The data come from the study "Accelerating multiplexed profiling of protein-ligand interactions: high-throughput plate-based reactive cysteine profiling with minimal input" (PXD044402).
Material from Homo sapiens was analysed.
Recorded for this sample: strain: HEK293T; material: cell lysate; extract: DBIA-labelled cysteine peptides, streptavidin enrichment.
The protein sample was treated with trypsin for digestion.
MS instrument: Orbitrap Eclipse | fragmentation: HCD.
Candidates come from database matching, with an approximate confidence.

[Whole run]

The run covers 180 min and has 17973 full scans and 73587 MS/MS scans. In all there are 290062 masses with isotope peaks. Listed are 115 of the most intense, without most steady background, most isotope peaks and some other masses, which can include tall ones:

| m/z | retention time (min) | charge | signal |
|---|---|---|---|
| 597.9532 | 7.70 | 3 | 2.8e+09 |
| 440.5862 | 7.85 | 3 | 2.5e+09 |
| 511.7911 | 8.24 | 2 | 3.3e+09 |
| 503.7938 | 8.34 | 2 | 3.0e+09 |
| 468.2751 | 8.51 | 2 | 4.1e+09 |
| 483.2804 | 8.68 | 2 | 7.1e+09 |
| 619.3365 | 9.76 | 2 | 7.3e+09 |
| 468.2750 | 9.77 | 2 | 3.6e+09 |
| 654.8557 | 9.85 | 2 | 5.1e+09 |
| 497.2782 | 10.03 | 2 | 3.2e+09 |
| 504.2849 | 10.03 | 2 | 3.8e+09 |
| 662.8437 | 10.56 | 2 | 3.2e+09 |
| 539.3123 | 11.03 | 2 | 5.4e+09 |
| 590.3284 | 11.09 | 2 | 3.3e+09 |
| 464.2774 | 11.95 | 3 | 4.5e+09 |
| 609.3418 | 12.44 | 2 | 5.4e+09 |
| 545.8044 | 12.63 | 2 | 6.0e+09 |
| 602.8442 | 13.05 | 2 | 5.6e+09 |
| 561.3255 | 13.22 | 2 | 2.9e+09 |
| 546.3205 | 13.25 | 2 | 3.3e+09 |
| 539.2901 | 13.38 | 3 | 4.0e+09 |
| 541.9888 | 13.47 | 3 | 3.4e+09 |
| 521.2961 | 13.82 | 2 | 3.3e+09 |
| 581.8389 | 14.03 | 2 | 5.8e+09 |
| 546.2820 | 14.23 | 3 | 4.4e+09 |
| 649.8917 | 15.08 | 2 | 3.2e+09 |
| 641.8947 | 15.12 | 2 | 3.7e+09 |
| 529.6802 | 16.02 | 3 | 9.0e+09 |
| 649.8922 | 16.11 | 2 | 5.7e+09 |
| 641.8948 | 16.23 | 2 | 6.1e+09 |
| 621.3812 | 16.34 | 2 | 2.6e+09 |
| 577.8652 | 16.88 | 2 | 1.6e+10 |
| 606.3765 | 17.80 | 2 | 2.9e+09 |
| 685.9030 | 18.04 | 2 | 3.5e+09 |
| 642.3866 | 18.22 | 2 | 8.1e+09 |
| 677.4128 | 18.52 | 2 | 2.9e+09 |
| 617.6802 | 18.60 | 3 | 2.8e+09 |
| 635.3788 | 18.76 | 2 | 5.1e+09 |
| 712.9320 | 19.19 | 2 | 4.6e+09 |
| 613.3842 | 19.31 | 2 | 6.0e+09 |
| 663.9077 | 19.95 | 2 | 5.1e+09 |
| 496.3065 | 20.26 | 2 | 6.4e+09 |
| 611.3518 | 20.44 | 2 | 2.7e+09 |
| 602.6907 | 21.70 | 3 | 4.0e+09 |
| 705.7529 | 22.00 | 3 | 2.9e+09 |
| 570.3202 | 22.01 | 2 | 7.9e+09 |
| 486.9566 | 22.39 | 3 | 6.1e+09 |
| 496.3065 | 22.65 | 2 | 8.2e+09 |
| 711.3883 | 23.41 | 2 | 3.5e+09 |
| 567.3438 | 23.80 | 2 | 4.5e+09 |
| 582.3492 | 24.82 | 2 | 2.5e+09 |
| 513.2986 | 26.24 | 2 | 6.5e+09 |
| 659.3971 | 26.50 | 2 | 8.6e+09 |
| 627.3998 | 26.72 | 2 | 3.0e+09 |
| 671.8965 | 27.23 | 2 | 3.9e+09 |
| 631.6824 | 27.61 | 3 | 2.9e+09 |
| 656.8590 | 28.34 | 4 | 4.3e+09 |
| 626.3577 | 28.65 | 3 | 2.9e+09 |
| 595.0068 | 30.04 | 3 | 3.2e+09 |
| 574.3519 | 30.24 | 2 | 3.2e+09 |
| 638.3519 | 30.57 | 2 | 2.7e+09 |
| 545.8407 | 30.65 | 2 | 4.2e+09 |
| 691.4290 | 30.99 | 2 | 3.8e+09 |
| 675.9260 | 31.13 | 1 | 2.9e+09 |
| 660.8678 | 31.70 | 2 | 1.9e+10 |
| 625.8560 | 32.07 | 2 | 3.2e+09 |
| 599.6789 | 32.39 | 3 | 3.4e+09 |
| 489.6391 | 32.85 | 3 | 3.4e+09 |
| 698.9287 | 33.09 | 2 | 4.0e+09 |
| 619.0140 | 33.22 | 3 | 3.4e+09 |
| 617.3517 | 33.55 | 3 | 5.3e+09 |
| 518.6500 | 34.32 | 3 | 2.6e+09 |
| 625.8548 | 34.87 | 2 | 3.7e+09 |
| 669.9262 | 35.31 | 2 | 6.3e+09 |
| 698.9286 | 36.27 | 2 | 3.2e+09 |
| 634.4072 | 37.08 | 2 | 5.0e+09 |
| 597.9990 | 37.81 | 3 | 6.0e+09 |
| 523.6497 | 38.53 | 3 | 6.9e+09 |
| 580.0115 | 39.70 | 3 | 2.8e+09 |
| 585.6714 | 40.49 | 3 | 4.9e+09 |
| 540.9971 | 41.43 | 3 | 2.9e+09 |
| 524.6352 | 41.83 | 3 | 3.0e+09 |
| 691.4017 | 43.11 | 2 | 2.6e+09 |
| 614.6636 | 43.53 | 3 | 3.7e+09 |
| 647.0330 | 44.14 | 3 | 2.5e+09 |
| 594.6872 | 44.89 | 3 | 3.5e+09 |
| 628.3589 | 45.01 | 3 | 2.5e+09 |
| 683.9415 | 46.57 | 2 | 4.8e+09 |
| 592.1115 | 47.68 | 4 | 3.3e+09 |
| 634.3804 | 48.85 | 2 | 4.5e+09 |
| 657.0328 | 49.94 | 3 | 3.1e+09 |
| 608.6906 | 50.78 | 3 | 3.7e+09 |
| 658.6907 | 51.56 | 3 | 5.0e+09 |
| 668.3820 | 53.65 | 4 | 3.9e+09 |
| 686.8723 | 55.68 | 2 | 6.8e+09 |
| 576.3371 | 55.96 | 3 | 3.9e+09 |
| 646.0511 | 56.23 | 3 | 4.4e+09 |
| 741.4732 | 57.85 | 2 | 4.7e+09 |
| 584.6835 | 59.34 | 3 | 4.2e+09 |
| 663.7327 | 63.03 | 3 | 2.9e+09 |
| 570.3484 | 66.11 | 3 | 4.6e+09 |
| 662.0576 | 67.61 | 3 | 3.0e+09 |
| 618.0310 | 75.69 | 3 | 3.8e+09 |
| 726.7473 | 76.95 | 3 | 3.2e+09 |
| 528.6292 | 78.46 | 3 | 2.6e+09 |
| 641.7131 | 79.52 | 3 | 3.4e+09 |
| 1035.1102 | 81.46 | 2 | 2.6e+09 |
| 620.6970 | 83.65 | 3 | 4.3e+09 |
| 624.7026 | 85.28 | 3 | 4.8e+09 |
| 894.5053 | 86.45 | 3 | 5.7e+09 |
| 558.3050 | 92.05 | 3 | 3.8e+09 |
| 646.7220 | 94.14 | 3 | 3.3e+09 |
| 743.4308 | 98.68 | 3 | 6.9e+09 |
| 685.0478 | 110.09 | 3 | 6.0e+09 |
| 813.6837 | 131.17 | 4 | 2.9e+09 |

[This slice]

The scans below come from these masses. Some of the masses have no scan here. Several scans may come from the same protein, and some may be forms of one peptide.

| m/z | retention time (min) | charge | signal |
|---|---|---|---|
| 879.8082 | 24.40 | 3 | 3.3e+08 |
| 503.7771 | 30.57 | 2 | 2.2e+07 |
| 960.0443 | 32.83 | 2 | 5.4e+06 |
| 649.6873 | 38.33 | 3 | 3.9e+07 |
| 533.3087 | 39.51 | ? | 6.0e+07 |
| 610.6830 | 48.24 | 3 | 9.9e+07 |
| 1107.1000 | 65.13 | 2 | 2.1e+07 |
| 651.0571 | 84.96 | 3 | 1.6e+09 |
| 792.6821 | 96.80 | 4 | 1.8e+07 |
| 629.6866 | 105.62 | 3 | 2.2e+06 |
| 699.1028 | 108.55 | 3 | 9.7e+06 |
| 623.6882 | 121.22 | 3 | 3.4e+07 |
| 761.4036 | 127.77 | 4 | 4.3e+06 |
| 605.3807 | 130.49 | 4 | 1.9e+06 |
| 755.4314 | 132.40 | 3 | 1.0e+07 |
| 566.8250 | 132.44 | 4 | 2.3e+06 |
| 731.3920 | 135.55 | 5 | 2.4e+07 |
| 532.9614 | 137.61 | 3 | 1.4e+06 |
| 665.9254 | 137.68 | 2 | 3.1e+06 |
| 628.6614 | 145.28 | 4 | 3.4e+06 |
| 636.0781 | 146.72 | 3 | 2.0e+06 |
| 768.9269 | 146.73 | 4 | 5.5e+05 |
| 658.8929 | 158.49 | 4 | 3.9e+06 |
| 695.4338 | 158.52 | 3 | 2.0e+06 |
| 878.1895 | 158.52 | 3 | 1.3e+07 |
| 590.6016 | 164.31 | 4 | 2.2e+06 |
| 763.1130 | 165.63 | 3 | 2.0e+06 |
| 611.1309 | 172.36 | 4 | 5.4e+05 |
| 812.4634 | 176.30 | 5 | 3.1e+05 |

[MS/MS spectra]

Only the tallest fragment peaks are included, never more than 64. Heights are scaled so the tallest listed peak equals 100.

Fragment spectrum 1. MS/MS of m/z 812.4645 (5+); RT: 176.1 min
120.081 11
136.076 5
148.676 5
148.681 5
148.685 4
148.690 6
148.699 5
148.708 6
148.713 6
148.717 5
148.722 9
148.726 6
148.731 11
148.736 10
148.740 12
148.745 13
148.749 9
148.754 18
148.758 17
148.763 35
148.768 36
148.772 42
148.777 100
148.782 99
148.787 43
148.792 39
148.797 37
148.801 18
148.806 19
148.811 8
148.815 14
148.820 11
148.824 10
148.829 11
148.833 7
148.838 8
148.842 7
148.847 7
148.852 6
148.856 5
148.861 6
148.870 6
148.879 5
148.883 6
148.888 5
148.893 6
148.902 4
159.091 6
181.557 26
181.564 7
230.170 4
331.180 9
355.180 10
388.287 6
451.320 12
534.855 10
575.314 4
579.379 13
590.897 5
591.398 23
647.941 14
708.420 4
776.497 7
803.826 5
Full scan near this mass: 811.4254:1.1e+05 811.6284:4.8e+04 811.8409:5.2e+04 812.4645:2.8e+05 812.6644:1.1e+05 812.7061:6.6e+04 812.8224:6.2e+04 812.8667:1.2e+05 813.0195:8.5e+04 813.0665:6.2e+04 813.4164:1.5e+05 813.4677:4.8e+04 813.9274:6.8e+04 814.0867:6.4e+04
Rank 1: (tmtpro)-IK(tmtpro)AFLIWAYFDK(tmtpro)EFSITEFSEGAK(tmtpro) at M+1
Probability correct: 90%
Source protein: m-AAA protease-interacting protein 1, mitochondrial (MAIP1, Q8WWC4)
Labelled peaks: 120.081 (immonium F), 136.076 (immonium Y), 159.091 (immonium W), 451.320 (y1), 534.855 (b4++), 579.379 (y3), 591.398 (b5++), 647.941 (b6++), 708.420 (y4), 776.497 (b8++), 803.826 (b12+++)

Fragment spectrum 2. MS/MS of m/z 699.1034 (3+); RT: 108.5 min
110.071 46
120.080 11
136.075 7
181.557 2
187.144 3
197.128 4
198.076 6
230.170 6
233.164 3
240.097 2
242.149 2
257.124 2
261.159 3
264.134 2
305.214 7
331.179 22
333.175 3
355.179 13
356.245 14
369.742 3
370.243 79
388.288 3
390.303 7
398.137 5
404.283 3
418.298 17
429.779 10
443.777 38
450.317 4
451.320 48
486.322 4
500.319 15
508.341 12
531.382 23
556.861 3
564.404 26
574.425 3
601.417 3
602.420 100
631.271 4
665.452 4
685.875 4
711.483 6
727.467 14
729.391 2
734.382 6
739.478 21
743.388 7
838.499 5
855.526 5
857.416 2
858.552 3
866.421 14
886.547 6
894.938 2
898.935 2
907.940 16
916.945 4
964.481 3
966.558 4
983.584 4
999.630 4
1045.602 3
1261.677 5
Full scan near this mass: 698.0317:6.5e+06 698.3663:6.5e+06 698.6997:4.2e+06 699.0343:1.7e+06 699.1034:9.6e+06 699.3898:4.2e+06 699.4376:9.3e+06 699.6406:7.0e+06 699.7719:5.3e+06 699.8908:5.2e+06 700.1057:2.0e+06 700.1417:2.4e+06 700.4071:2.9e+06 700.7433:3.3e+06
Rank 1: (tmtpro)-IIAHFLIQQYLK(tmtpro)
Probability correct: 99%
Source protein: ATP-dependent DNA helicase Q1 (RECQL, P46063)
Labelled peaks: 110.071 (immonium H), 120.080 (immonium F), 136.075 (immonium Y), 233.164 (internal FL-CO), 242.149 (internal IQ), 257.124 (internal QQ), 261.159 (internal FL), 305.214 (whole tag), 370.243 (b4++), 390.303 (a1), 418.298 (b1), 443.777 (b5++), 451.320 (y1), 500.319 (b6++), 531.382 (b2), 556.861 (b7++), 564.404 (y2), 574.425 (a3), 602.420 (b3), 711.483 (a4), 727.467 (y3), 739.478 (b4), 838.499 (y4-NH3), 855.526 (y4), 858.552 (a5), 886.547 (b5), 966.558 (y5-NH3), 983.584 (y5), 999.630 (b6)

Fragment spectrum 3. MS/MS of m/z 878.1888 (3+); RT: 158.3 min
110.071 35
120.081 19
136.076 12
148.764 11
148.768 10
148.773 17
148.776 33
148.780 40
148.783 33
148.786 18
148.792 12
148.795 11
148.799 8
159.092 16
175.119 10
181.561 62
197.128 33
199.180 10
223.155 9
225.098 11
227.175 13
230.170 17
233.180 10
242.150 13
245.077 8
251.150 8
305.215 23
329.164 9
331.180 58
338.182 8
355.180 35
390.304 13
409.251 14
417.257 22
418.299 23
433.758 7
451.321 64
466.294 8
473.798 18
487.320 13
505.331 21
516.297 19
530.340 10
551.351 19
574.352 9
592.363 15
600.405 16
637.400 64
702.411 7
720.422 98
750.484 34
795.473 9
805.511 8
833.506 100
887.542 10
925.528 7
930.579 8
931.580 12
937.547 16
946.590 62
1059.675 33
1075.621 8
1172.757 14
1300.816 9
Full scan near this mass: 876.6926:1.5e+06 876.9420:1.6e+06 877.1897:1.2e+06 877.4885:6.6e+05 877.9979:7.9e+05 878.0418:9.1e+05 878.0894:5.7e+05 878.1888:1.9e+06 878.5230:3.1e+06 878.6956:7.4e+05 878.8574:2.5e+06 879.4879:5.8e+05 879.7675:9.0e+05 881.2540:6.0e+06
Rank 1: (tmtpro)-LSSQLILLQAWTSHLWK(tmtpro)
Probability correct: 99%
Source protein: ER membrane protein complex subunit 1 (EMC1, Q8N766)
Labelled peaks: 110.071 (immonium H), 159.092 (immonium W), 199.180 (internal LI-CO), 223.155 (internal HL-CO), 225.098 (internal SH), 227.175 (internal LI), 242.150 (internal QL), 251.150 (internal HL), 305.215 (whole tag), 338.182 (internal SHL), 390.304 (a1), 418.299 (b1), 451.321 (y1), 487.320 (b2-H2O), 505.331 (b2), 574.352 (b3-H2O), 592.363 (b3), 637.400 (y2), 702.411 (b4-H2O), 720.422 (b4), 750.484 (y3), 805.511 (a5), 833.506 (b5), 887.542 (y4), 946.590 (b6), 1059.675 (b7), 1075.621 (y6), 1172.757 (b8), 1300.816 (b9)

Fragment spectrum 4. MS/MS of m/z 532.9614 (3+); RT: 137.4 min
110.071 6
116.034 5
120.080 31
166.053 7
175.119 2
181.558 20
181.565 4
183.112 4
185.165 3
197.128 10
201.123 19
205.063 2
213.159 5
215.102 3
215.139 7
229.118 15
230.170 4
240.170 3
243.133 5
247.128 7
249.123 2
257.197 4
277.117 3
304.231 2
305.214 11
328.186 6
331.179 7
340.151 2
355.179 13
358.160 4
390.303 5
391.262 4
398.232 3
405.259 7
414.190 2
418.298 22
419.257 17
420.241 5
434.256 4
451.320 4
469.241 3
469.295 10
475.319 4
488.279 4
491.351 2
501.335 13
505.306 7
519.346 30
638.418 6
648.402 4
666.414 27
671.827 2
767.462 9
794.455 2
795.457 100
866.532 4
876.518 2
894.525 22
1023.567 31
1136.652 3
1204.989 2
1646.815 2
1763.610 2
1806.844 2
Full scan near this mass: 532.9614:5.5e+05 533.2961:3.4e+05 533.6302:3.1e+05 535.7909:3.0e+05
Rank 1: (tmtpro)-LTFEVELVDID
Probability correct: 99%
Source protein: Peptidyl-prolyl cis-trans isomerase FKBP3 (FKBP3, Q00688)
Labelled peaks: 116.034 (y1-H2O), 120.080 (immonium F), 185.165 (internal LV-CO), 213.159 (internal LV), 215.102 (internal VD), 215.139 (internal EL-CO), 229.118 (y2-H2O), 243.133 (internal EL), 247.128 (y2), 249.123 (internal TF), 277.117 (internal FE), 305.214 (whole tag), 328.186 (internal LVD), 340.151 (internal EVE-H2O), 358.160 (internal EVE), 390.303 (a1), 418.298 (b1), 491.351 (a2), 501.335 (b2-H2O), 519.346 (b2), 638.418 (a3), 648.402 (b3-H2O), 666.414 (b3), 767.462 (a4), 795.457 (b4), 866.532 (a5), 876.518 (b5-H2O), 894.525 (b5), 1023.567 (b6), 1136.652 (b7)

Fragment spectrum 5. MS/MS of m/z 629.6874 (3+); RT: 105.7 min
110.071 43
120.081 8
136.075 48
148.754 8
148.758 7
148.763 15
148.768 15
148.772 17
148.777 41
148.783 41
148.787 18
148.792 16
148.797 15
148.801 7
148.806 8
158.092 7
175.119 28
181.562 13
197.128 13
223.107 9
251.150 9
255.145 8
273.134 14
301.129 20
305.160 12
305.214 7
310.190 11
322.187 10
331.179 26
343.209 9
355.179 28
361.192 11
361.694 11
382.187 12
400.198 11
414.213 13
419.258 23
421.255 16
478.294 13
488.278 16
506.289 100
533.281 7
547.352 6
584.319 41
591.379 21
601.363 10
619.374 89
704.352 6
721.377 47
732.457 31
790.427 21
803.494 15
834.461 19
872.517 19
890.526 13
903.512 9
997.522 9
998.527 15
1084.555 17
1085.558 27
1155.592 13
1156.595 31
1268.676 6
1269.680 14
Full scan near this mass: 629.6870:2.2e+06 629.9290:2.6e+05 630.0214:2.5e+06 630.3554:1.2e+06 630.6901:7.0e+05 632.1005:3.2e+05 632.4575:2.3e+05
Rank 1: (tmtpro)-NSLLASYIHYVFR
Probability correct: 99%
Source protein: Dedicator of cytokinesis protein 7 (DOCK7, Q96N67)
Labelled peaks: 110.071 (immonium H), 120.081 (immonium F), 136.075 (immonium Y), 158.092 (y1-NH3), 175.119 (y1), 251.150 (internal IH), 273.134 (internal HY-CO), 301.129 (internal HY), 305.160 (y2-NH3), 305.214 (whole tag), 322.187 (y2), 361.192 (y5++), 400.198 (internal HYV), 414.213 (internal YIH), 419.258 (b1), 421.255 (y3), 478.294 (a2), 488.278 (b2-H2O), 506.289 (b2), 584.319 (y4), 591.379 (a3), 601.363 (b3-H2O), 619.374 (b3), 704.352 (y5-NH3), 721.377 (y5), 732.457 (b4), 803.494 (b5), 834.461 (y6), 872.517 (b6-H2O), 890.526 (b6), 997.522 (y7), 1084.555 (y8), 1155.592 (y9), 1268.676 (y10)

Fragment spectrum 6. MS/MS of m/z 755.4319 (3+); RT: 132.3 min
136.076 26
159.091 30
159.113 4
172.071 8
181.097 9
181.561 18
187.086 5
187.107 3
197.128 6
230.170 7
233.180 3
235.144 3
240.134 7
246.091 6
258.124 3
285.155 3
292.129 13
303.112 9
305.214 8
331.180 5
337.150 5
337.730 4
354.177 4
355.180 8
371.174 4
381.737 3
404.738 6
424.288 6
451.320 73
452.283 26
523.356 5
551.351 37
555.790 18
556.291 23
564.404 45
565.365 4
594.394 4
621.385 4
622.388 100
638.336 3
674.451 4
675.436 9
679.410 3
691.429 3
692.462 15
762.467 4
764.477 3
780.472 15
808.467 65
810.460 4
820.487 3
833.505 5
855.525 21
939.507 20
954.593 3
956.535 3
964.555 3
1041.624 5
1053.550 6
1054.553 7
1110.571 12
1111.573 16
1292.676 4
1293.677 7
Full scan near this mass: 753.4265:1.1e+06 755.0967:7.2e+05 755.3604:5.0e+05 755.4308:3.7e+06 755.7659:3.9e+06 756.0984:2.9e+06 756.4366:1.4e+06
Rank 1: (tmtpro)-FVAWMNGLSVYQIK(tmtpro)
Probability correct: 99%
Source protein: Cytoplasmic dynein 1 heavy chain 1 (DYNC1H1, Q14204)
Labelled peaks: 136.076 (immonium Y), 159.091 (immonium W), 159.113 (internal SV-CO), 172.071 (internal NG), 187.107 (internal SV), 246.091 (internal MN), 258.124 (internal AW), 285.155 (internal NGL), 292.129 (internal YQ), 303.112 (internal MNG), 305.214 (whole tag), 424.288 (a1), 451.320 (y1), 452.283 (b1), 523.356 (a2), 551.351 (b2), 564.404 (y2), 594.394 (a3), 622.388 (b3), 674.451 (y3-H2O), 675.436 (y3-NH3), 692.462 (y3), 780.472 (a4), 808.467 (b4), 855.525 (y4), 939.507 (b5), 954.593 (y5), 1041.624 (y6), 1053.550 (b6), 1054.553 (b6 M+1), 1110.571 (b7), 1111.573 (b7 M+1), 1292.676 (b9-H2O)

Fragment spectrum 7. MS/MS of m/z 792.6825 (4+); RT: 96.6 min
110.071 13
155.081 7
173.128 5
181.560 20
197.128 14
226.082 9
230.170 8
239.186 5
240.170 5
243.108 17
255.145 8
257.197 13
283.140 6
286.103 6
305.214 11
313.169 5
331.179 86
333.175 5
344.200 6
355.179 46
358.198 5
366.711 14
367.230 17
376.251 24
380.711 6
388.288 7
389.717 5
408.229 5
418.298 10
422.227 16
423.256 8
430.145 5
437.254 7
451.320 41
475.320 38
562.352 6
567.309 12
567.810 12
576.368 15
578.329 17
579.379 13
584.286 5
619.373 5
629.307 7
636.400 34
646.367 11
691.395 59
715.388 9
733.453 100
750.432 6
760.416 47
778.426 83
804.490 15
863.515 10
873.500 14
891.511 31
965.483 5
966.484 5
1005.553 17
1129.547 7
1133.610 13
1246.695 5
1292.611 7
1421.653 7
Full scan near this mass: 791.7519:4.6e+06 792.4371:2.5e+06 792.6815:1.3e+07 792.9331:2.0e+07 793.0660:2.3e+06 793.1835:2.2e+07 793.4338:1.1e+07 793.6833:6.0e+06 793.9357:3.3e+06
Rank 1: (tmtpro)-AASTAPSSTSTPAASSAGLIYIDPSNLRR at M+1
Probability correct: 40%
Source protein: E3 ubiquitin-protein ligase UBR5 (UBR5, O95071), if the peptide is right
Labelled peaks: 305.214 (whole tag), 376.251 (b1), 567.309 (y9++), 567.810 (y9++ M+1), 1133.610 (y9), 1246.695 (y10)

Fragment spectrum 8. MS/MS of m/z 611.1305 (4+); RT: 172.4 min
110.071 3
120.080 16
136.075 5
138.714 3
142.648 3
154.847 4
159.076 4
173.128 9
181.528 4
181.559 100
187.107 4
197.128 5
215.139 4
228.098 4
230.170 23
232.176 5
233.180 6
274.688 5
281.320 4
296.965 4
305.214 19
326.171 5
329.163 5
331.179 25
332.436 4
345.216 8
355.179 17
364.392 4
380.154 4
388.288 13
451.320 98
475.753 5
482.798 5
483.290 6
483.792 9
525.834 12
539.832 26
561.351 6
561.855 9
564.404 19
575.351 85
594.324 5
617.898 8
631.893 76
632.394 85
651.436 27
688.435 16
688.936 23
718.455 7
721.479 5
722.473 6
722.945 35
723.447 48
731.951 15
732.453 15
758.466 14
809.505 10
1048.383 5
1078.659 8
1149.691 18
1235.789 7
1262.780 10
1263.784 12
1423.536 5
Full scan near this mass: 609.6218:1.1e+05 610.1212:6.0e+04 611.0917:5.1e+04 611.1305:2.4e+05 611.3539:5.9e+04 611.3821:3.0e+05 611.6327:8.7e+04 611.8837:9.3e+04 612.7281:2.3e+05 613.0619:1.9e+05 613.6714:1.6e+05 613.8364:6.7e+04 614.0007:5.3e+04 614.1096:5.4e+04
Rank 1: (tmtpro)-RIDLYLALLSAVSASIK(tmtpro)
Probability correct: 99%
Source protein: Superkiller complex protein 3 (SKIC3, Q6PGP7)
Labelled peaks: 136.075 (immonium Y), 159.076 (internal SA), 187.107 (internal VS), 305.214 (whole tag), 345.216 (b3++), 451.320 (y1), 483.290 (b5++), 539.832 (b6++), 564.404 (y2), 575.351 (b7++), 631.893 (b8++), 632.394 (b8++ M+1), 651.436 (y3), 688.435 (b9++), 688.936 (b9++ M+1), 722.473 (y4), 722.945 (b10-H2O++), 723.447 (b10-H2O++ M+1), 731.951 (b10++), 732.453 (b10++ M+1), 758.466 (b11-H2O++), 809.505 (y5), 1078.659 (b6), 1149.691 (b7), 1262.780 (b8), 1263.784 (b8 M+1)

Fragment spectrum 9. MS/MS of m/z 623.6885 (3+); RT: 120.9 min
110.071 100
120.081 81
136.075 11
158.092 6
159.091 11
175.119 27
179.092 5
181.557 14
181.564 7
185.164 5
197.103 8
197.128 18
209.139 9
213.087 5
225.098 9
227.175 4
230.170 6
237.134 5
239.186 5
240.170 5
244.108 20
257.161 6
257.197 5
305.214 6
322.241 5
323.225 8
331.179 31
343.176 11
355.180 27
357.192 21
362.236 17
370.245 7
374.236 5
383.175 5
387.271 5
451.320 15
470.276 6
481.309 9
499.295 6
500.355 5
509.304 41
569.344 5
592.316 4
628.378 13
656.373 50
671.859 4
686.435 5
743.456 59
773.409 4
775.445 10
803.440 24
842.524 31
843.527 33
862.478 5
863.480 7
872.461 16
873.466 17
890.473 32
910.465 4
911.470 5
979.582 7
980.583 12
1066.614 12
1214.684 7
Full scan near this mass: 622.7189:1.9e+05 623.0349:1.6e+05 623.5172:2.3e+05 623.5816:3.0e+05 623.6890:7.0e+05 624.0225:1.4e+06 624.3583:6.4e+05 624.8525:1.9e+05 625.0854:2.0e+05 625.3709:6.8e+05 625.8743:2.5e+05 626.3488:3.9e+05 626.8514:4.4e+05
Rank 1: (tmtpro)-GFFFSHVGWLLVR
Probability correct: 99%
Source protein: Stearoyl-CoA desaturase (SCD, O00767)
Labelled peaks: 110.071 (immonium H), 120.081 (immonium F), 158.092 (y1-NH3), 159.091 (immonium W), 175.119 (y1), 197.103 (internal SH-CO), 209.139 (internal HV-CO), 225.098 (internal SH), 227.175 (internal LL), 237.134 (internal HV), 244.108 (internal GW), 257.161 (y2-NH3), 305.214 (whole tag), 343.176 (internal VGW), 357.192 (internal GWL), 362.236 (b1), 370.245 (y3-NH3), 387.271 (y3), 470.276 (internal GWLL), 481.309 (a2), 500.355 (y4), 509.304 (b2), 592.316 (b8++), 628.378 (a3), 656.373 (b3), 686.435 (y5), 743.456 (y6), 775.445 (a4), 803.440 (b4), 842.524 (y7), 843.527 (y7 M+1), 862.478 (a5), 872.461 (b5-H2O), 873.466 (b5-H2O M+1), 890.473 (b5), 979.582 (y8), 1066.614 (y9)

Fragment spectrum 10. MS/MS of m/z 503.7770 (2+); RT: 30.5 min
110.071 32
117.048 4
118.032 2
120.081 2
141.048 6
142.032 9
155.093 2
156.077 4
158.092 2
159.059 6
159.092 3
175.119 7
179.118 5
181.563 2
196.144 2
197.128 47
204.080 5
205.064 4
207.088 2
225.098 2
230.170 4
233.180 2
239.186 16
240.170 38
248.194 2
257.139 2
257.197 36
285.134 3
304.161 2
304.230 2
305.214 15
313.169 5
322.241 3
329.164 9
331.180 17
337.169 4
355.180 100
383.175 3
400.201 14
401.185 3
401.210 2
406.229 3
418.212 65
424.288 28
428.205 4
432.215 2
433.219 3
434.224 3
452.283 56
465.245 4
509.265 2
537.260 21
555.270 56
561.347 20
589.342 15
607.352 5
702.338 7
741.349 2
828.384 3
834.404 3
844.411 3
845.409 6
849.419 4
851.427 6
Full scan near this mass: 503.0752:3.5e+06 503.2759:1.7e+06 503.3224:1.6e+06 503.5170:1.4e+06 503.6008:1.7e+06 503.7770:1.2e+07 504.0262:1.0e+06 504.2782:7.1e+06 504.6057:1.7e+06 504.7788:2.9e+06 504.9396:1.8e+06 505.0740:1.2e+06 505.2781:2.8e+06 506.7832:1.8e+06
Rank 1: no confident match

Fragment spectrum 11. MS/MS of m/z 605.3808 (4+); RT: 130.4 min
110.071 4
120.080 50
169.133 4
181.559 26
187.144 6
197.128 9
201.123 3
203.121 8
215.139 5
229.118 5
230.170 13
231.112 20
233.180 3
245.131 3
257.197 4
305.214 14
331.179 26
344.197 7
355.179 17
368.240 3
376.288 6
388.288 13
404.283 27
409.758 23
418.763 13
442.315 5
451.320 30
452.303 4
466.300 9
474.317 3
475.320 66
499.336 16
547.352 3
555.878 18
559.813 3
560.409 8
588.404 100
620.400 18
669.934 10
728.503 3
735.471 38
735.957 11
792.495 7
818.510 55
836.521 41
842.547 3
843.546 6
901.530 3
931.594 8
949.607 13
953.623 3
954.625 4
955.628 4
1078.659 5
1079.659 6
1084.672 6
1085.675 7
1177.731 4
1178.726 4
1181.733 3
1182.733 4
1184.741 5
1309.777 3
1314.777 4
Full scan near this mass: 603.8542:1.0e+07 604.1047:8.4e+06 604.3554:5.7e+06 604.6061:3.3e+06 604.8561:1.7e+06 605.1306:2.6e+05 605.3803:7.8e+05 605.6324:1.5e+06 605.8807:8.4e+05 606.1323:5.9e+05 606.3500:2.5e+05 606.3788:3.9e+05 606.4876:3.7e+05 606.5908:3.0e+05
Rank 1: (tmtpro)-VAIFTLMVEINK(tmtpro)K(tmtpro)
Probability correct: 99%
Source protein: Transcription intermediary factor 1-alpha (TRIM24, O15164)
Labelled peaks: 120.080 (immonium F), 187.144 (internal TL-CO), 197.128 (internal TL-H2O), 201.123 (internal VE-CO), 215.139 (internal TL), 229.118 (internal VE), 245.131 (internal LM), 305.214 (whole tag), 376.288 (a1), 404.283 (b1), 442.315 (y2++), 451.320 (y1), 475.320 (b2), 499.336 (y3++), 547.352 (internal NK(tmtpro)), 555.878 (y4++), 560.409 (a3), 588.404 (b3), 620.400 (y5++), 669.934 (y6++), 735.471 (b4), 818.510 (b5-H2O), 836.521 (b5), 931.594 (b6-H2O), 949.607 (b6)

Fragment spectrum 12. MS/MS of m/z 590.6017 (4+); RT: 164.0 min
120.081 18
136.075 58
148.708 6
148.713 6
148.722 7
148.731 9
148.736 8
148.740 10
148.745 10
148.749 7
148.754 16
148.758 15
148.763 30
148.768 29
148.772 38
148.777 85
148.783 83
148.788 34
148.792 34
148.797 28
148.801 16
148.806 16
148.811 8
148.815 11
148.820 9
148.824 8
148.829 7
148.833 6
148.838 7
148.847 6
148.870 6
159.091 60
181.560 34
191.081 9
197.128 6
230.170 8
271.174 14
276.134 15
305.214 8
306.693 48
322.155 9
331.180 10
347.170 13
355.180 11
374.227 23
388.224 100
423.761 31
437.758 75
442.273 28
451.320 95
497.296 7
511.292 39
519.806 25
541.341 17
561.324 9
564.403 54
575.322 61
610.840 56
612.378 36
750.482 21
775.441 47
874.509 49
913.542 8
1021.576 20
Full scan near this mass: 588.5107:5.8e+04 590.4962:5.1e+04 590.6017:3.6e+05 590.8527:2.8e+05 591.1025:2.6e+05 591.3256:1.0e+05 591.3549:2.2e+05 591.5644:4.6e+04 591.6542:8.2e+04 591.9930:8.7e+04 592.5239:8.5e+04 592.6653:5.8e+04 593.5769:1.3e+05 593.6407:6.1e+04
Rank 1: (tmtpro)-HVAYVFQALIYWIK(tmtpro)
Probability correct: 99%
Source protein: E3 ubiquitin-protein ligase UBR5 (UBR5, O95071)
Labelled peaks: 120.081 (immonium F), 136.075 (immonium Y), 159.091 (immonium W), 271.174 (b2++), 276.134 (internal FQ), 305.214 (whole tag), 306.693 (b3++), 347.170 (internal FQA), 388.224 (b4++), 437.758 (b5++), 442.273 (b1), 451.320 (y1), 511.292 (b6++), 541.341 (b2), 564.403 (y2), 575.322 (b7++), 610.840 (b8++), 612.378 (b3), 750.482 (y3), 775.441 (b4), 874.509 (b5), 913.542 (y4), 1021.576 (b6)

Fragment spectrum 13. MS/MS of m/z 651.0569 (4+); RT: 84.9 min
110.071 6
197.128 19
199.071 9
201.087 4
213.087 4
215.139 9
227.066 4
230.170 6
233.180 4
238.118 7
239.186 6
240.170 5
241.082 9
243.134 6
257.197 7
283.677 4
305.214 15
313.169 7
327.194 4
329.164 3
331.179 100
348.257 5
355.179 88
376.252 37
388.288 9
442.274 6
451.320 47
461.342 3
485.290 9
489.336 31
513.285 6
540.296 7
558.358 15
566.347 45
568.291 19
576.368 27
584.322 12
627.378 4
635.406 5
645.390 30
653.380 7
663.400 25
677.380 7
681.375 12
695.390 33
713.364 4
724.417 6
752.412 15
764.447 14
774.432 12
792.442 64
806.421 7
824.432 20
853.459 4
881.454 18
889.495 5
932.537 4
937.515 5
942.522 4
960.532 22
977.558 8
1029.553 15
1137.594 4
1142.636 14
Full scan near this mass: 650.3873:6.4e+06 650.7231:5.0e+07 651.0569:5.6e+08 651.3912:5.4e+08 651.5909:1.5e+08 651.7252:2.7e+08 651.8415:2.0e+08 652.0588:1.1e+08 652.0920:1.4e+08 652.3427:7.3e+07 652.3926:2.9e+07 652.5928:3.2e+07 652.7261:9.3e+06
Rank 1: (tmtpro)-DEMDDDTMFTTLGEEDK(tmtpro) at M+1
Probability correct: 85%
Source protein: HEAT repeat-containing protein 5B (HEATR5B, Q9P2D3)
Labelled peaks: 283.677 (y2++), 305.214 (whole tag), 451.320 (y1), 566.347 (y2), 677.380 (y3-H2O), 695.390 (y3), 806.421 (y4-H2O), 824.432 (y4), 881.454 (y5)

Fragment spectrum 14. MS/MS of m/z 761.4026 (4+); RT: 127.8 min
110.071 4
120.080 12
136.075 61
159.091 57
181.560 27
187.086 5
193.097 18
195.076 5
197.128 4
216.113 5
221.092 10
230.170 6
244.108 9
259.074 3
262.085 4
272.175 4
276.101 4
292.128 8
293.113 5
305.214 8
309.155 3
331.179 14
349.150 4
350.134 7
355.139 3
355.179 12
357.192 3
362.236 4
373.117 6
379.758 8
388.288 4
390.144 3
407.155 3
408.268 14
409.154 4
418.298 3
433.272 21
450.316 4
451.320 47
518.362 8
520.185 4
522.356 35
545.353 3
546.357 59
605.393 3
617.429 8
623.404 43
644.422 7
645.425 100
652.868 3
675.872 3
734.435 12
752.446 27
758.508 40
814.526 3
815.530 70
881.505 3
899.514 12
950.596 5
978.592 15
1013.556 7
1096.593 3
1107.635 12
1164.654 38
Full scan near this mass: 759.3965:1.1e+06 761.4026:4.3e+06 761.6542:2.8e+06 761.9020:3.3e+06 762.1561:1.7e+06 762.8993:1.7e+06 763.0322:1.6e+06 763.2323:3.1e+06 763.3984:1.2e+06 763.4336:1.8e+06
Rank 1: (tmtpro)-GALVLGYEGWLAGYQM(ox)NFETAK(tmtpro)
Probability correct: 99%
Source protein: Non-selective voltage-gated ion channel VDAC1 (VDAC1, P21796)
Labelled peaks: 120.080 (immonium F), 136.075 (immonium Y), 159.091 (immonium W), 193.097 (internal GY-CO), 216.113 (internal GW-CO), 221.092 (internal GY), 244.108 (internal GW), 262.085 (internal M(ox)N), 276.101 (internal QM(ox)), 292.128 (internal YQ), 293.113 (internal YE), 305.214 (whole tag), 349.150 (internal GYQ), 350.134 (internal GYE), 357.192 (internal GWL), 362.236 (b1), 390.144 (internal QM(ox)N), 407.155 (internal GYEG), 409.154 (internal M(ox)NF), 433.272 (b2), 451.320 (y1), 518.362 (a3), 522.356 (y2), 546.357 (b3), 605.393 (y3-H2O), 617.429 (a4), 623.404 (y3), 645.425 (b4), 734.435 (y4-H2O), 752.446 (y4), 758.508 (b5), 815.530 (b6), 881.505 (y5-H2O), 899.514 (y5), 950.596 (a7), 978.592 (b7), 1013.556 (y6), 1096.593 (y7-CH4SO), 1107.635 (b8), 1164.654 (b9)

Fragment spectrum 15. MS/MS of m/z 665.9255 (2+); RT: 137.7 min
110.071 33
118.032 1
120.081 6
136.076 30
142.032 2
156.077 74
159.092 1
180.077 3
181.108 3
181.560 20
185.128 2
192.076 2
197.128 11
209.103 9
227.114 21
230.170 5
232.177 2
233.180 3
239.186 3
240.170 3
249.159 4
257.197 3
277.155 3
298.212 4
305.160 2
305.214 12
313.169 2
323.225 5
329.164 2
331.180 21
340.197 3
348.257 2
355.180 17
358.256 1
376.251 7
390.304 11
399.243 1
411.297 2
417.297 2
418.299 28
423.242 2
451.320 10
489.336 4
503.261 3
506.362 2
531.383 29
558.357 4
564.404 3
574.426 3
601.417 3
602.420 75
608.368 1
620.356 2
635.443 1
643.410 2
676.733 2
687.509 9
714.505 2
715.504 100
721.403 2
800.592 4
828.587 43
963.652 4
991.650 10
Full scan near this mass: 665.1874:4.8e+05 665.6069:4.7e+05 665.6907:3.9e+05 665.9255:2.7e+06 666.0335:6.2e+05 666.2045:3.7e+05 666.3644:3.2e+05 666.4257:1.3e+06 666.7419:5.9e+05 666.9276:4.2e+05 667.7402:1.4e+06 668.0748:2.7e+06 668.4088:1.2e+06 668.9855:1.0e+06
Rank 1: (tmtpro)-LLALIYLAH
Probability correct: 99%
Source protein: Golgi phosphoprotein 3 (GOLPH3, Q9H4A6)
Labelled peaks: 110.071 (immonium H), 136.076 (immonium Y), 156.077 (y1), 185.128 (internal LA), 209.103 (y2-H2O), 227.114 (y2), 249.159 (internal IY-CO), 277.155 (internal IY), 298.212 (internal LAL), 305.214 (whole tag), 340.197 (y3), 390.304 (a1), 411.297 (internal LALI), 418.299 (b1), 503.261 (y4), 531.383 (b2), 574.426 (a3), 602.420 (b3), 687.509 (a4), 715.504 (b4), 800.592 (a5), 828.587 (b5), 963.652 (a6), 991.650 (b6)

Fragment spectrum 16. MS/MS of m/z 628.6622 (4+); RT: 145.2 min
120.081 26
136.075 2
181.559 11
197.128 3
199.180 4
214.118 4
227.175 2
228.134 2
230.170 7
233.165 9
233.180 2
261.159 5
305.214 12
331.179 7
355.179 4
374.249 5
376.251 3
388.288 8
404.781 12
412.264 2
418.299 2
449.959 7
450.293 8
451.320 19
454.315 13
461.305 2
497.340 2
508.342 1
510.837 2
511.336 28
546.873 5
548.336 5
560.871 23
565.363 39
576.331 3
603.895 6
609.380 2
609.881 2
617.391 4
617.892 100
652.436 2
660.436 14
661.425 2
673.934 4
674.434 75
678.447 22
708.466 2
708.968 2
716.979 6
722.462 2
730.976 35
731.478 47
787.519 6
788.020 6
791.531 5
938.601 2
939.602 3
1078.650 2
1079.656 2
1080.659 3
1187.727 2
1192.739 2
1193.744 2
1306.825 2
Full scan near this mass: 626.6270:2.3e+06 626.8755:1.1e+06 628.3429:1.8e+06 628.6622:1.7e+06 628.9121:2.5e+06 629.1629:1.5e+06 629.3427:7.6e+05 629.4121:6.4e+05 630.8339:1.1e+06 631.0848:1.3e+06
Rank 1: (tmtpro)-AK(tmtpro)VNVNLLIFLLNK(tmtpro)
Probability correct: 99%
Source protein: Ras GTPase-activating-like protein IQGAP1 (IQGAP1, P46940) (or a close relative)
Labelled peaks: 120.081 (immonium F), 199.180 (internal LL-CO), 214.118 (internal VN), 227.175 (internal LL), 228.134 (internal NL), 233.165 (internal IF-CO), 261.159 (internal IF), 305.214 (whole tag), 376.251 (b1), 404.781 (b2++), 451.320 (y1), 454.315 (b3++), 511.336 (b4++), 548.336 (y2-NH3), 560.871 (b5++), 565.363 (y2), 609.380 (b6-NH3++), 609.881 (b6-NH3++ M+1), 617.892 (b6++), 660.436 (y3-H2O), 661.425 (y3-NH3), 674.434 (b7++), 678.447 (y3), 722.462 (b8-NH3++), 730.976 (b8++), 731.478 (b8++ M+1), 787.519 (b9++), 788.020 (b9++ M+1), 791.531 (y4), 938.601 (y5)

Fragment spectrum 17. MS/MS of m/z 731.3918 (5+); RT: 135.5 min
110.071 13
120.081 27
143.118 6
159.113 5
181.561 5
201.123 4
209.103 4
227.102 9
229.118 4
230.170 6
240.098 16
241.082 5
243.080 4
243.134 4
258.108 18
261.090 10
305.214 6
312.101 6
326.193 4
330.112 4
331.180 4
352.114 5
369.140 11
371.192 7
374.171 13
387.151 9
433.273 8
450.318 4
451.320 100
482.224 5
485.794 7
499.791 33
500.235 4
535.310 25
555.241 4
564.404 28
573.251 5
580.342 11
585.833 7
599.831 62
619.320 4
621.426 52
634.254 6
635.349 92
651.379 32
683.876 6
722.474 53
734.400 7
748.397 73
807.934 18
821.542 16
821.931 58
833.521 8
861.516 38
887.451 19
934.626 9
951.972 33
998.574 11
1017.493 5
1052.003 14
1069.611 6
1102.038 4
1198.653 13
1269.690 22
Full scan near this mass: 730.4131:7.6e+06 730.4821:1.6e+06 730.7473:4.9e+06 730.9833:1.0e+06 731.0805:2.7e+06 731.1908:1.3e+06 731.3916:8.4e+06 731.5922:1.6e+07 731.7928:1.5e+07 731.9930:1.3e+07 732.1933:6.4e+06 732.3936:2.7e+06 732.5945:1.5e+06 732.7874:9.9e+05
Rank 1: (tmtpro)-QFAPIHAEAPEFMEMSVEQEILVTGIK(tmtpro)
Probability correct: 99%
Source protein: ATP synthase F(1) complex subunit beta, mitochondrial (ATP5F1B, P06576)
Labelled peaks: 110.071 (immonium H), 120.081 (immonium F), 201.123 (internal VT), 209.103 (internal HA), 227.102 (internal PE), 229.118 (internal VE), 240.098 (internal EQ-H2O), 243.080 (internal ME-H2O), 243.134 (internal EI), 258.108 (internal EQ), 261.090 (internal ME), 305.214 (whole tag), 369.140 (internal EQE-H2O), 371.192 (internal QEI), 374.171 (internal PEF), 387.151 (internal EQE), 433.273 (b1), 451.320 (y1), 499.791 (b6++), 500.235 (internal EQEI), 535.310 (b7++), 564.404 (y2), 580.342 (b2), 599.831 (b8++), 619.320 (internal PIHAEA), 621.426 (y3), 634.254 (internal PEFME), 635.349 (b9++), 651.379 (b3), 683.876 (b10++), 722.474 (y4), 748.397 (b11++), 821.542 (y5), 821.931 (b12++), 833.521 (a5), 861.516 (b5), 887.451 (b13++), 934.626 (y6), 951.972 (b14++), 998.574 (b6), 1017.493 (b15++), 1052.003 (b16-H2O++), 1069.611 (b7), 1102.038 (b17-NH3++), 1198.653 (b8), 1269.690 (b9)

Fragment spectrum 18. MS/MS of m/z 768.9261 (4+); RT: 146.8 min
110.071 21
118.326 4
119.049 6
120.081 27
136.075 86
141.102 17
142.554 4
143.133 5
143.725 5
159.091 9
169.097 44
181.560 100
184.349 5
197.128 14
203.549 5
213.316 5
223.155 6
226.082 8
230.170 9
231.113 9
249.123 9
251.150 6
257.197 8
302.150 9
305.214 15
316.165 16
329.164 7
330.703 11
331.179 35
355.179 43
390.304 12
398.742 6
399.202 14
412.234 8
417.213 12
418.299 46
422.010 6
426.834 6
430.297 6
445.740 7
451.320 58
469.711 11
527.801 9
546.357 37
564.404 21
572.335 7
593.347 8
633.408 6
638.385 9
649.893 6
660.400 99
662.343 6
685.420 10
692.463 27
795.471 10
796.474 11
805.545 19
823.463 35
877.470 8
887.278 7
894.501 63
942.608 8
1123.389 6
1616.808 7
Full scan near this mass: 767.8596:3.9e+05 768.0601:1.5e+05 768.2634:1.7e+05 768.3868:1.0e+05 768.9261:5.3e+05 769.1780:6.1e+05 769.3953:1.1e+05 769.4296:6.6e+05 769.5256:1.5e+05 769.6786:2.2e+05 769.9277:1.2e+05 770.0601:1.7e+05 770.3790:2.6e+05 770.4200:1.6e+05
Rank 1: (tmtpro)-IQNYAPAFTMLGYLNEHLQLK(tmtpro)
Probability correct: 99%
Source protein: Superkiller complex protein 3 (SKIC3, Q6PGP7)
Labelled peaks: 110.071 (immonium H), 120.081 (immonium F), 136.075 (immonium Y), 141.102 (internal AP-CO), 169.097 (internal AP), 223.155 (internal HL-CO), 231.113 (internal FT-H2O), 249.123 (internal FT), 251.150 (internal HL), 305.214 (whole tag), 316.165 (internal PAF), 390.304 (a1), 417.213 (internal PAFT), 418.299 (b1), 451.320 (y1), 546.357 (b2), 564.404 (y2), 593.347 (y7++), 649.893 (y8++), 660.400 (b3), 692.463 (y3), 795.471 (a4), 805.545 (y4), 823.463 (b4), 877.470 (b5-NH3), 894.501 (b5), 942.608 (y5)

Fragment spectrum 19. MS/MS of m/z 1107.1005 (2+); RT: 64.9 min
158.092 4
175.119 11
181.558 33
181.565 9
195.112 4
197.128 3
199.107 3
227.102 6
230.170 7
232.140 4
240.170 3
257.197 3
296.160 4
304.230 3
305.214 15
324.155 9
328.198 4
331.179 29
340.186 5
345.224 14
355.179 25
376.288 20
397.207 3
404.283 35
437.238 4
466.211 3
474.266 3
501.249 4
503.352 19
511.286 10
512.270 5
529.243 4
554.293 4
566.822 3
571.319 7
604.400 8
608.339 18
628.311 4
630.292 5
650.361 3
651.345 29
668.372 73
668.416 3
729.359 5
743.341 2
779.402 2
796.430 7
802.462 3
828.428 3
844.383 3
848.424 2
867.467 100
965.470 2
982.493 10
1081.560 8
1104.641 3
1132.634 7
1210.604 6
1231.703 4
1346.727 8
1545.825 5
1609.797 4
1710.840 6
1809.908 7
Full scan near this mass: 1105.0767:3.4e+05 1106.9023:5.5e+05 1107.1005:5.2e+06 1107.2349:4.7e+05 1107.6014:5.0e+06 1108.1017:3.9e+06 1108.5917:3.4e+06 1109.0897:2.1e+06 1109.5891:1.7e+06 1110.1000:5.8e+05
Rank 1: no reliable match

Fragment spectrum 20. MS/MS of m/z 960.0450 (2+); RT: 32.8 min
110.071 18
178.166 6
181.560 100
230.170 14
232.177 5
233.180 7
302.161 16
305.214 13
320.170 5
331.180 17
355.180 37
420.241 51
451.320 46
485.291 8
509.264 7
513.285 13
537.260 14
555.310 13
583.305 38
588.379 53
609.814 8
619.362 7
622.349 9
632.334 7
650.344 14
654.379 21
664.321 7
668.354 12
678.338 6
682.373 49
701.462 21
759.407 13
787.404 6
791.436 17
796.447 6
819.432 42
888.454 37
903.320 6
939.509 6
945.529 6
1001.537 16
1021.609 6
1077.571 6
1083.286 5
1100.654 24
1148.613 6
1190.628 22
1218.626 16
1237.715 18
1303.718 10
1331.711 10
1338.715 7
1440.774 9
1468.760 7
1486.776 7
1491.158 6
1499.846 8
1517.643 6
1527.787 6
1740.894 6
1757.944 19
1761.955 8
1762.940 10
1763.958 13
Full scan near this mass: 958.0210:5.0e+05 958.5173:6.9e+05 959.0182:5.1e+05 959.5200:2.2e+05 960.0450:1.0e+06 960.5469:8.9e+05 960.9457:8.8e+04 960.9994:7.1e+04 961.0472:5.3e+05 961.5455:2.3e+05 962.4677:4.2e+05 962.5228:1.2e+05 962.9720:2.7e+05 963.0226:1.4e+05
Rank 1: not identified

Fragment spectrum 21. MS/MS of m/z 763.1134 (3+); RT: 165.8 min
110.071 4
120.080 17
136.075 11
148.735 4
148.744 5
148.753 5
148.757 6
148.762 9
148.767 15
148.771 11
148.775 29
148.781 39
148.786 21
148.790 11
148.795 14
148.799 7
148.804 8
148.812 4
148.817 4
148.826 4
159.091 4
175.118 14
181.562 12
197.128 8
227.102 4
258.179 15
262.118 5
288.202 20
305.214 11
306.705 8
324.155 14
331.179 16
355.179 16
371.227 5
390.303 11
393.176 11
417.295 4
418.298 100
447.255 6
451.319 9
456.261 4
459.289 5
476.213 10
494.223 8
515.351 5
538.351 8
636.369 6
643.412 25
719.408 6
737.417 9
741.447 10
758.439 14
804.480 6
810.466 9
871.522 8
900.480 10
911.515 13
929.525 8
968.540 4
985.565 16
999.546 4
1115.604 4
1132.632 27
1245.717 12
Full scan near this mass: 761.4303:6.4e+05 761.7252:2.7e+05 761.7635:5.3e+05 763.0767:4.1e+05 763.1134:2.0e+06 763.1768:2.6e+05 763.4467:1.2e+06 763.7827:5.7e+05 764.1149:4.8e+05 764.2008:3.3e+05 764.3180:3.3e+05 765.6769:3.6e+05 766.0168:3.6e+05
Rank 1: (tmtpro)-IPPESTLIFNIDLLEIR
Probability correct: 99%
Source protein: Peptidyl-prolyl cis-trans isomerase FKBP14 (FKBP14, Q9NWM8)
Labelled peaks: 120.080 (immonium F), 175.118 (y1), 227.102 (internal PE), 262.118 (internal FN), 288.202 (y2), 305.214 (whole tag), 324.155 (internal PPE), 390.303 (a1), 418.298 (b1), 515.351 (b2), 643.412 (y5), 741.447 (b4), 758.439 (y6), 810.466 (b5-H2O), 871.522 (y7), 911.515 (b6-H2O), 929.525 (b6), 968.540 (y8-NH3), 985.565 (y8), 1115.604 (y9-NH3), 1132.632 (y9), 1245.717 (y10)

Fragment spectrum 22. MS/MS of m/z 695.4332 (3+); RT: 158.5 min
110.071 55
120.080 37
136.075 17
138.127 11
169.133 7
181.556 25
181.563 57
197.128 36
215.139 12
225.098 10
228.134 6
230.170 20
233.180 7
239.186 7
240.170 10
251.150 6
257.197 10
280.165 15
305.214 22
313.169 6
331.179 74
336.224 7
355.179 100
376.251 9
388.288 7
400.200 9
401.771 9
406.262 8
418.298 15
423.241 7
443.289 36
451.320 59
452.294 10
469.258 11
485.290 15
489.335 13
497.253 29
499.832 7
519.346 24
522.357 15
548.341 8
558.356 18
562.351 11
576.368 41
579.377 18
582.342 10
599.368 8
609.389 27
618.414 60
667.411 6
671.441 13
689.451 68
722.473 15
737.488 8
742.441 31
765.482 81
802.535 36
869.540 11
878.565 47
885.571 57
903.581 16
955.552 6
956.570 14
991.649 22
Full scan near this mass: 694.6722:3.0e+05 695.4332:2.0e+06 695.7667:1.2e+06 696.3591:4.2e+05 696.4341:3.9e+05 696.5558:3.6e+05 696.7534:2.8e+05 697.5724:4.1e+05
Rank 1: (tmtpro)-ALSLLTLLNVYQK(tmtpro)
Probability correct: 90%
Source protein: Protein TASOR (TASOR, Q9UK61)
Labelled peaks: 136.075 (immonium Y), 305.214 (whole tag), 376.251 (b1), 451.320 (y1), 489.335 (b2), 558.356 (b3-H2O), 562.351 (y2-NH3), 576.368 (b3), 579.377 (y2), 671.441 (b4-H2O), 689.451 (b4), 742.441 (y3), 802.535 (b5), 885.571 (b6-H2O), 903.581 (b6), 955.552 (y5)

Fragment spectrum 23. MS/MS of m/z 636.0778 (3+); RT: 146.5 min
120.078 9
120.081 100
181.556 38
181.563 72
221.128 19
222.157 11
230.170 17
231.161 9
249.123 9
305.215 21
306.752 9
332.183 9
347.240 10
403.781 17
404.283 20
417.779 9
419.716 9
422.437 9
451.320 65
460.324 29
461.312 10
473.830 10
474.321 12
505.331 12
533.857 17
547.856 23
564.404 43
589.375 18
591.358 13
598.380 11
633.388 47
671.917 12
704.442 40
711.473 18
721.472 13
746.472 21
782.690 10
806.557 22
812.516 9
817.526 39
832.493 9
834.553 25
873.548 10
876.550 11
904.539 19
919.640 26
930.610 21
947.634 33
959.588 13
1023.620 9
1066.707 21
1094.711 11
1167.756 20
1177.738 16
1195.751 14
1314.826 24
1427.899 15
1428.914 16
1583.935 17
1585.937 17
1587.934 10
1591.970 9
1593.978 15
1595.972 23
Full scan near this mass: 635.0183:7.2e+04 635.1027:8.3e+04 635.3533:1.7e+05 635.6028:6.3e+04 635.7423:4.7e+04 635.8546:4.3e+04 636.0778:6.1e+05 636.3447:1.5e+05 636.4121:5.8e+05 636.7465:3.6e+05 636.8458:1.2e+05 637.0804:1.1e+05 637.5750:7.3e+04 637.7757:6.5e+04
Rank 1: (tmtpro)-RFLLLFTFLK(tmtpro)
Probability correct: 99%
Source protein: ATP-dependent RNA helicase DDX18 (DDX18, Q9NVP1)
Labelled peaks: 120.081 (immonium F), 221.128 (internal FT-CO), 231.161 (b1++), 249.123 (internal FT), 305.215 (whole tag), 417.779 (b4++), 451.320 (y1), 461.312 (b1), 474.321 (b5++), 547.856 (b6++), 564.404 (y2), 589.375 (b7-H2O++), 591.358 (b2-NH3), 598.380 (b7++), 671.917 (b8++), 704.442 (b3-NH3), 711.473 (y3), 721.472 (b3), 806.557 (a4), 812.516 (y4), 817.526 (b4-NH3), 834.553 (b4), 919.640 (a5), 930.610 (b5-NH3), 947.634 (b5), 959.588 (y5), 1066.707 (a6), 1094.711 (b6), 1167.756 (y7-H2O), 1177.738 (b7-H2O), 1195.751 (b7), 1427.899 (y9-H2O), 1428.914 (y9-H2O M+1)

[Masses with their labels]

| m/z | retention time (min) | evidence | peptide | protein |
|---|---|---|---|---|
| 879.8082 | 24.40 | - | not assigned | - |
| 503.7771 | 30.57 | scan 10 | not assigned | - |
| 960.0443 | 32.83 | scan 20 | not assigned | - |
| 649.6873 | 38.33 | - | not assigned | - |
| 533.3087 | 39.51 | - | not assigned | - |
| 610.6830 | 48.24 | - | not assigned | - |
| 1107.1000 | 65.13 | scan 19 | not assigned | - |
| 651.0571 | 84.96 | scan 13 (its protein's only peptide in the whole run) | (tmtpro)-DEMDDDTMFTTLGEEDK(tmtpro) at M+1 | HEATR5B (rests on one peptide) |
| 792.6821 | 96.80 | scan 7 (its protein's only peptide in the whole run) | (tmtpro)-AASTAPSSTSTPAASSAGLIYIDPSNLRR at M+1 (only a guess) | UBR5, if the peptide is right (rests on one peptide) |
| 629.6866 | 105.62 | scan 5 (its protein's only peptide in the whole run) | (tmtpro)-NSLLASYIHYVFR | DOCK7 (rests on one peptide) |
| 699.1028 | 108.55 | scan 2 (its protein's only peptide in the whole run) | (tmtpro)-IIAHFLIQQYLK(tmtpro) | RECQL (rests on one peptide) |
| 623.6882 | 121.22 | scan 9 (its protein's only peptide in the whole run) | (tmtpro)-GFFFSHVGWLLVR | SCD (rests on one peptide) |
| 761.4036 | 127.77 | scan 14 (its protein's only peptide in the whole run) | (tmtpro)-GALVLGYEGWLAGYQM(ox)NFETAK(tmtpro) | VDAC1 (rests on one peptide) |
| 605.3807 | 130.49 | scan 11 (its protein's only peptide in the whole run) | (tmtpro)-VAIFTLMVEINK(tmtpro)K(tmtpro) | TRIM24 (rests on one peptide) |
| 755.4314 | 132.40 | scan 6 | (tmtpro)-FVAWMNGLSVYQIK(tmtpro) | DYNC1H1 |
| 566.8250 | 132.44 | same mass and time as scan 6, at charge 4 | (tmtpro)-FVAWMNGLSVYQIK(tmtpro) | DYNC1H1 |
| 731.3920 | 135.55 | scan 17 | (tmtpro)-QFAPIHAEAPEFMEMSVEQEILVTGIK(tmtpro) | ATP5F1B |
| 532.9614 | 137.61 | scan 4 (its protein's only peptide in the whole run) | (tmtpro)-LTFEVELVDID | FKBP3 (rests on one peptide) |
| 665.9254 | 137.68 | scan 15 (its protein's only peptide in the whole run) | (tmtpro)-LLALIYLAH | GOLPH3 (rests on one peptide) |
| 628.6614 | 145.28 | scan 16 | (tmtpro)-AK(tmtpro)VNVNLLIFLLNK(tmtpro) | IQGAP1 (or a close relative) |
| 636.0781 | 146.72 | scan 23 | (tmtpro)-RFLLLFTFLK(tmtpro) | DDX18 |
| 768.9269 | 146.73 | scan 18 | (tmtpro)-IQNYAPAFTMLGYLNEHLQLK(tmtpro) | SKIC3 |
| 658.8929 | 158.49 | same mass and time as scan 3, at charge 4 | (tmtpro)-LSSQLILLQAWTSHLWK(tmtpro) | EMC1 |
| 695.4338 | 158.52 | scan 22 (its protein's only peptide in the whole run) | (tmtpro)-ALSLLTLLNVYQK(tmtpro) | TASOR (rests on one peptide) |
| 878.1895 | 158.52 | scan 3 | (tmtpro)-LSSQLILLQAWTSHLWK(tmtpro) | EMC1 |
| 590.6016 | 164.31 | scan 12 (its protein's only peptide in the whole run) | (tmtpro)-HVAYVFQALIYWIK(tmtpro) | UBR5 (rests on one peptide) |
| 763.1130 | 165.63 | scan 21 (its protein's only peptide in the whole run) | (tmtpro)-IPPESTLIFNIDLLEIR | FKBP14 (rests on one peptide) |
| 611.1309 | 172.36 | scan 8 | (tmtpro)-RIDLYLALLSAVSASIK(tmtpro) | SKIC3 |
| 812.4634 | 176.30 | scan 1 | (tmtpro)-IK(tmtpro)AFLIWAYFDK(tmtpro)EFSITEFSEGAK(tmtpro) at M+1 | MAIP1 |

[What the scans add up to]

- Scans 8 and 18: 2 peptides of Superkiller complex protein 3 (SKIC3, Q6PGP7). These scans cover residues 976-996 and 1296-1312 of its 1564 residues.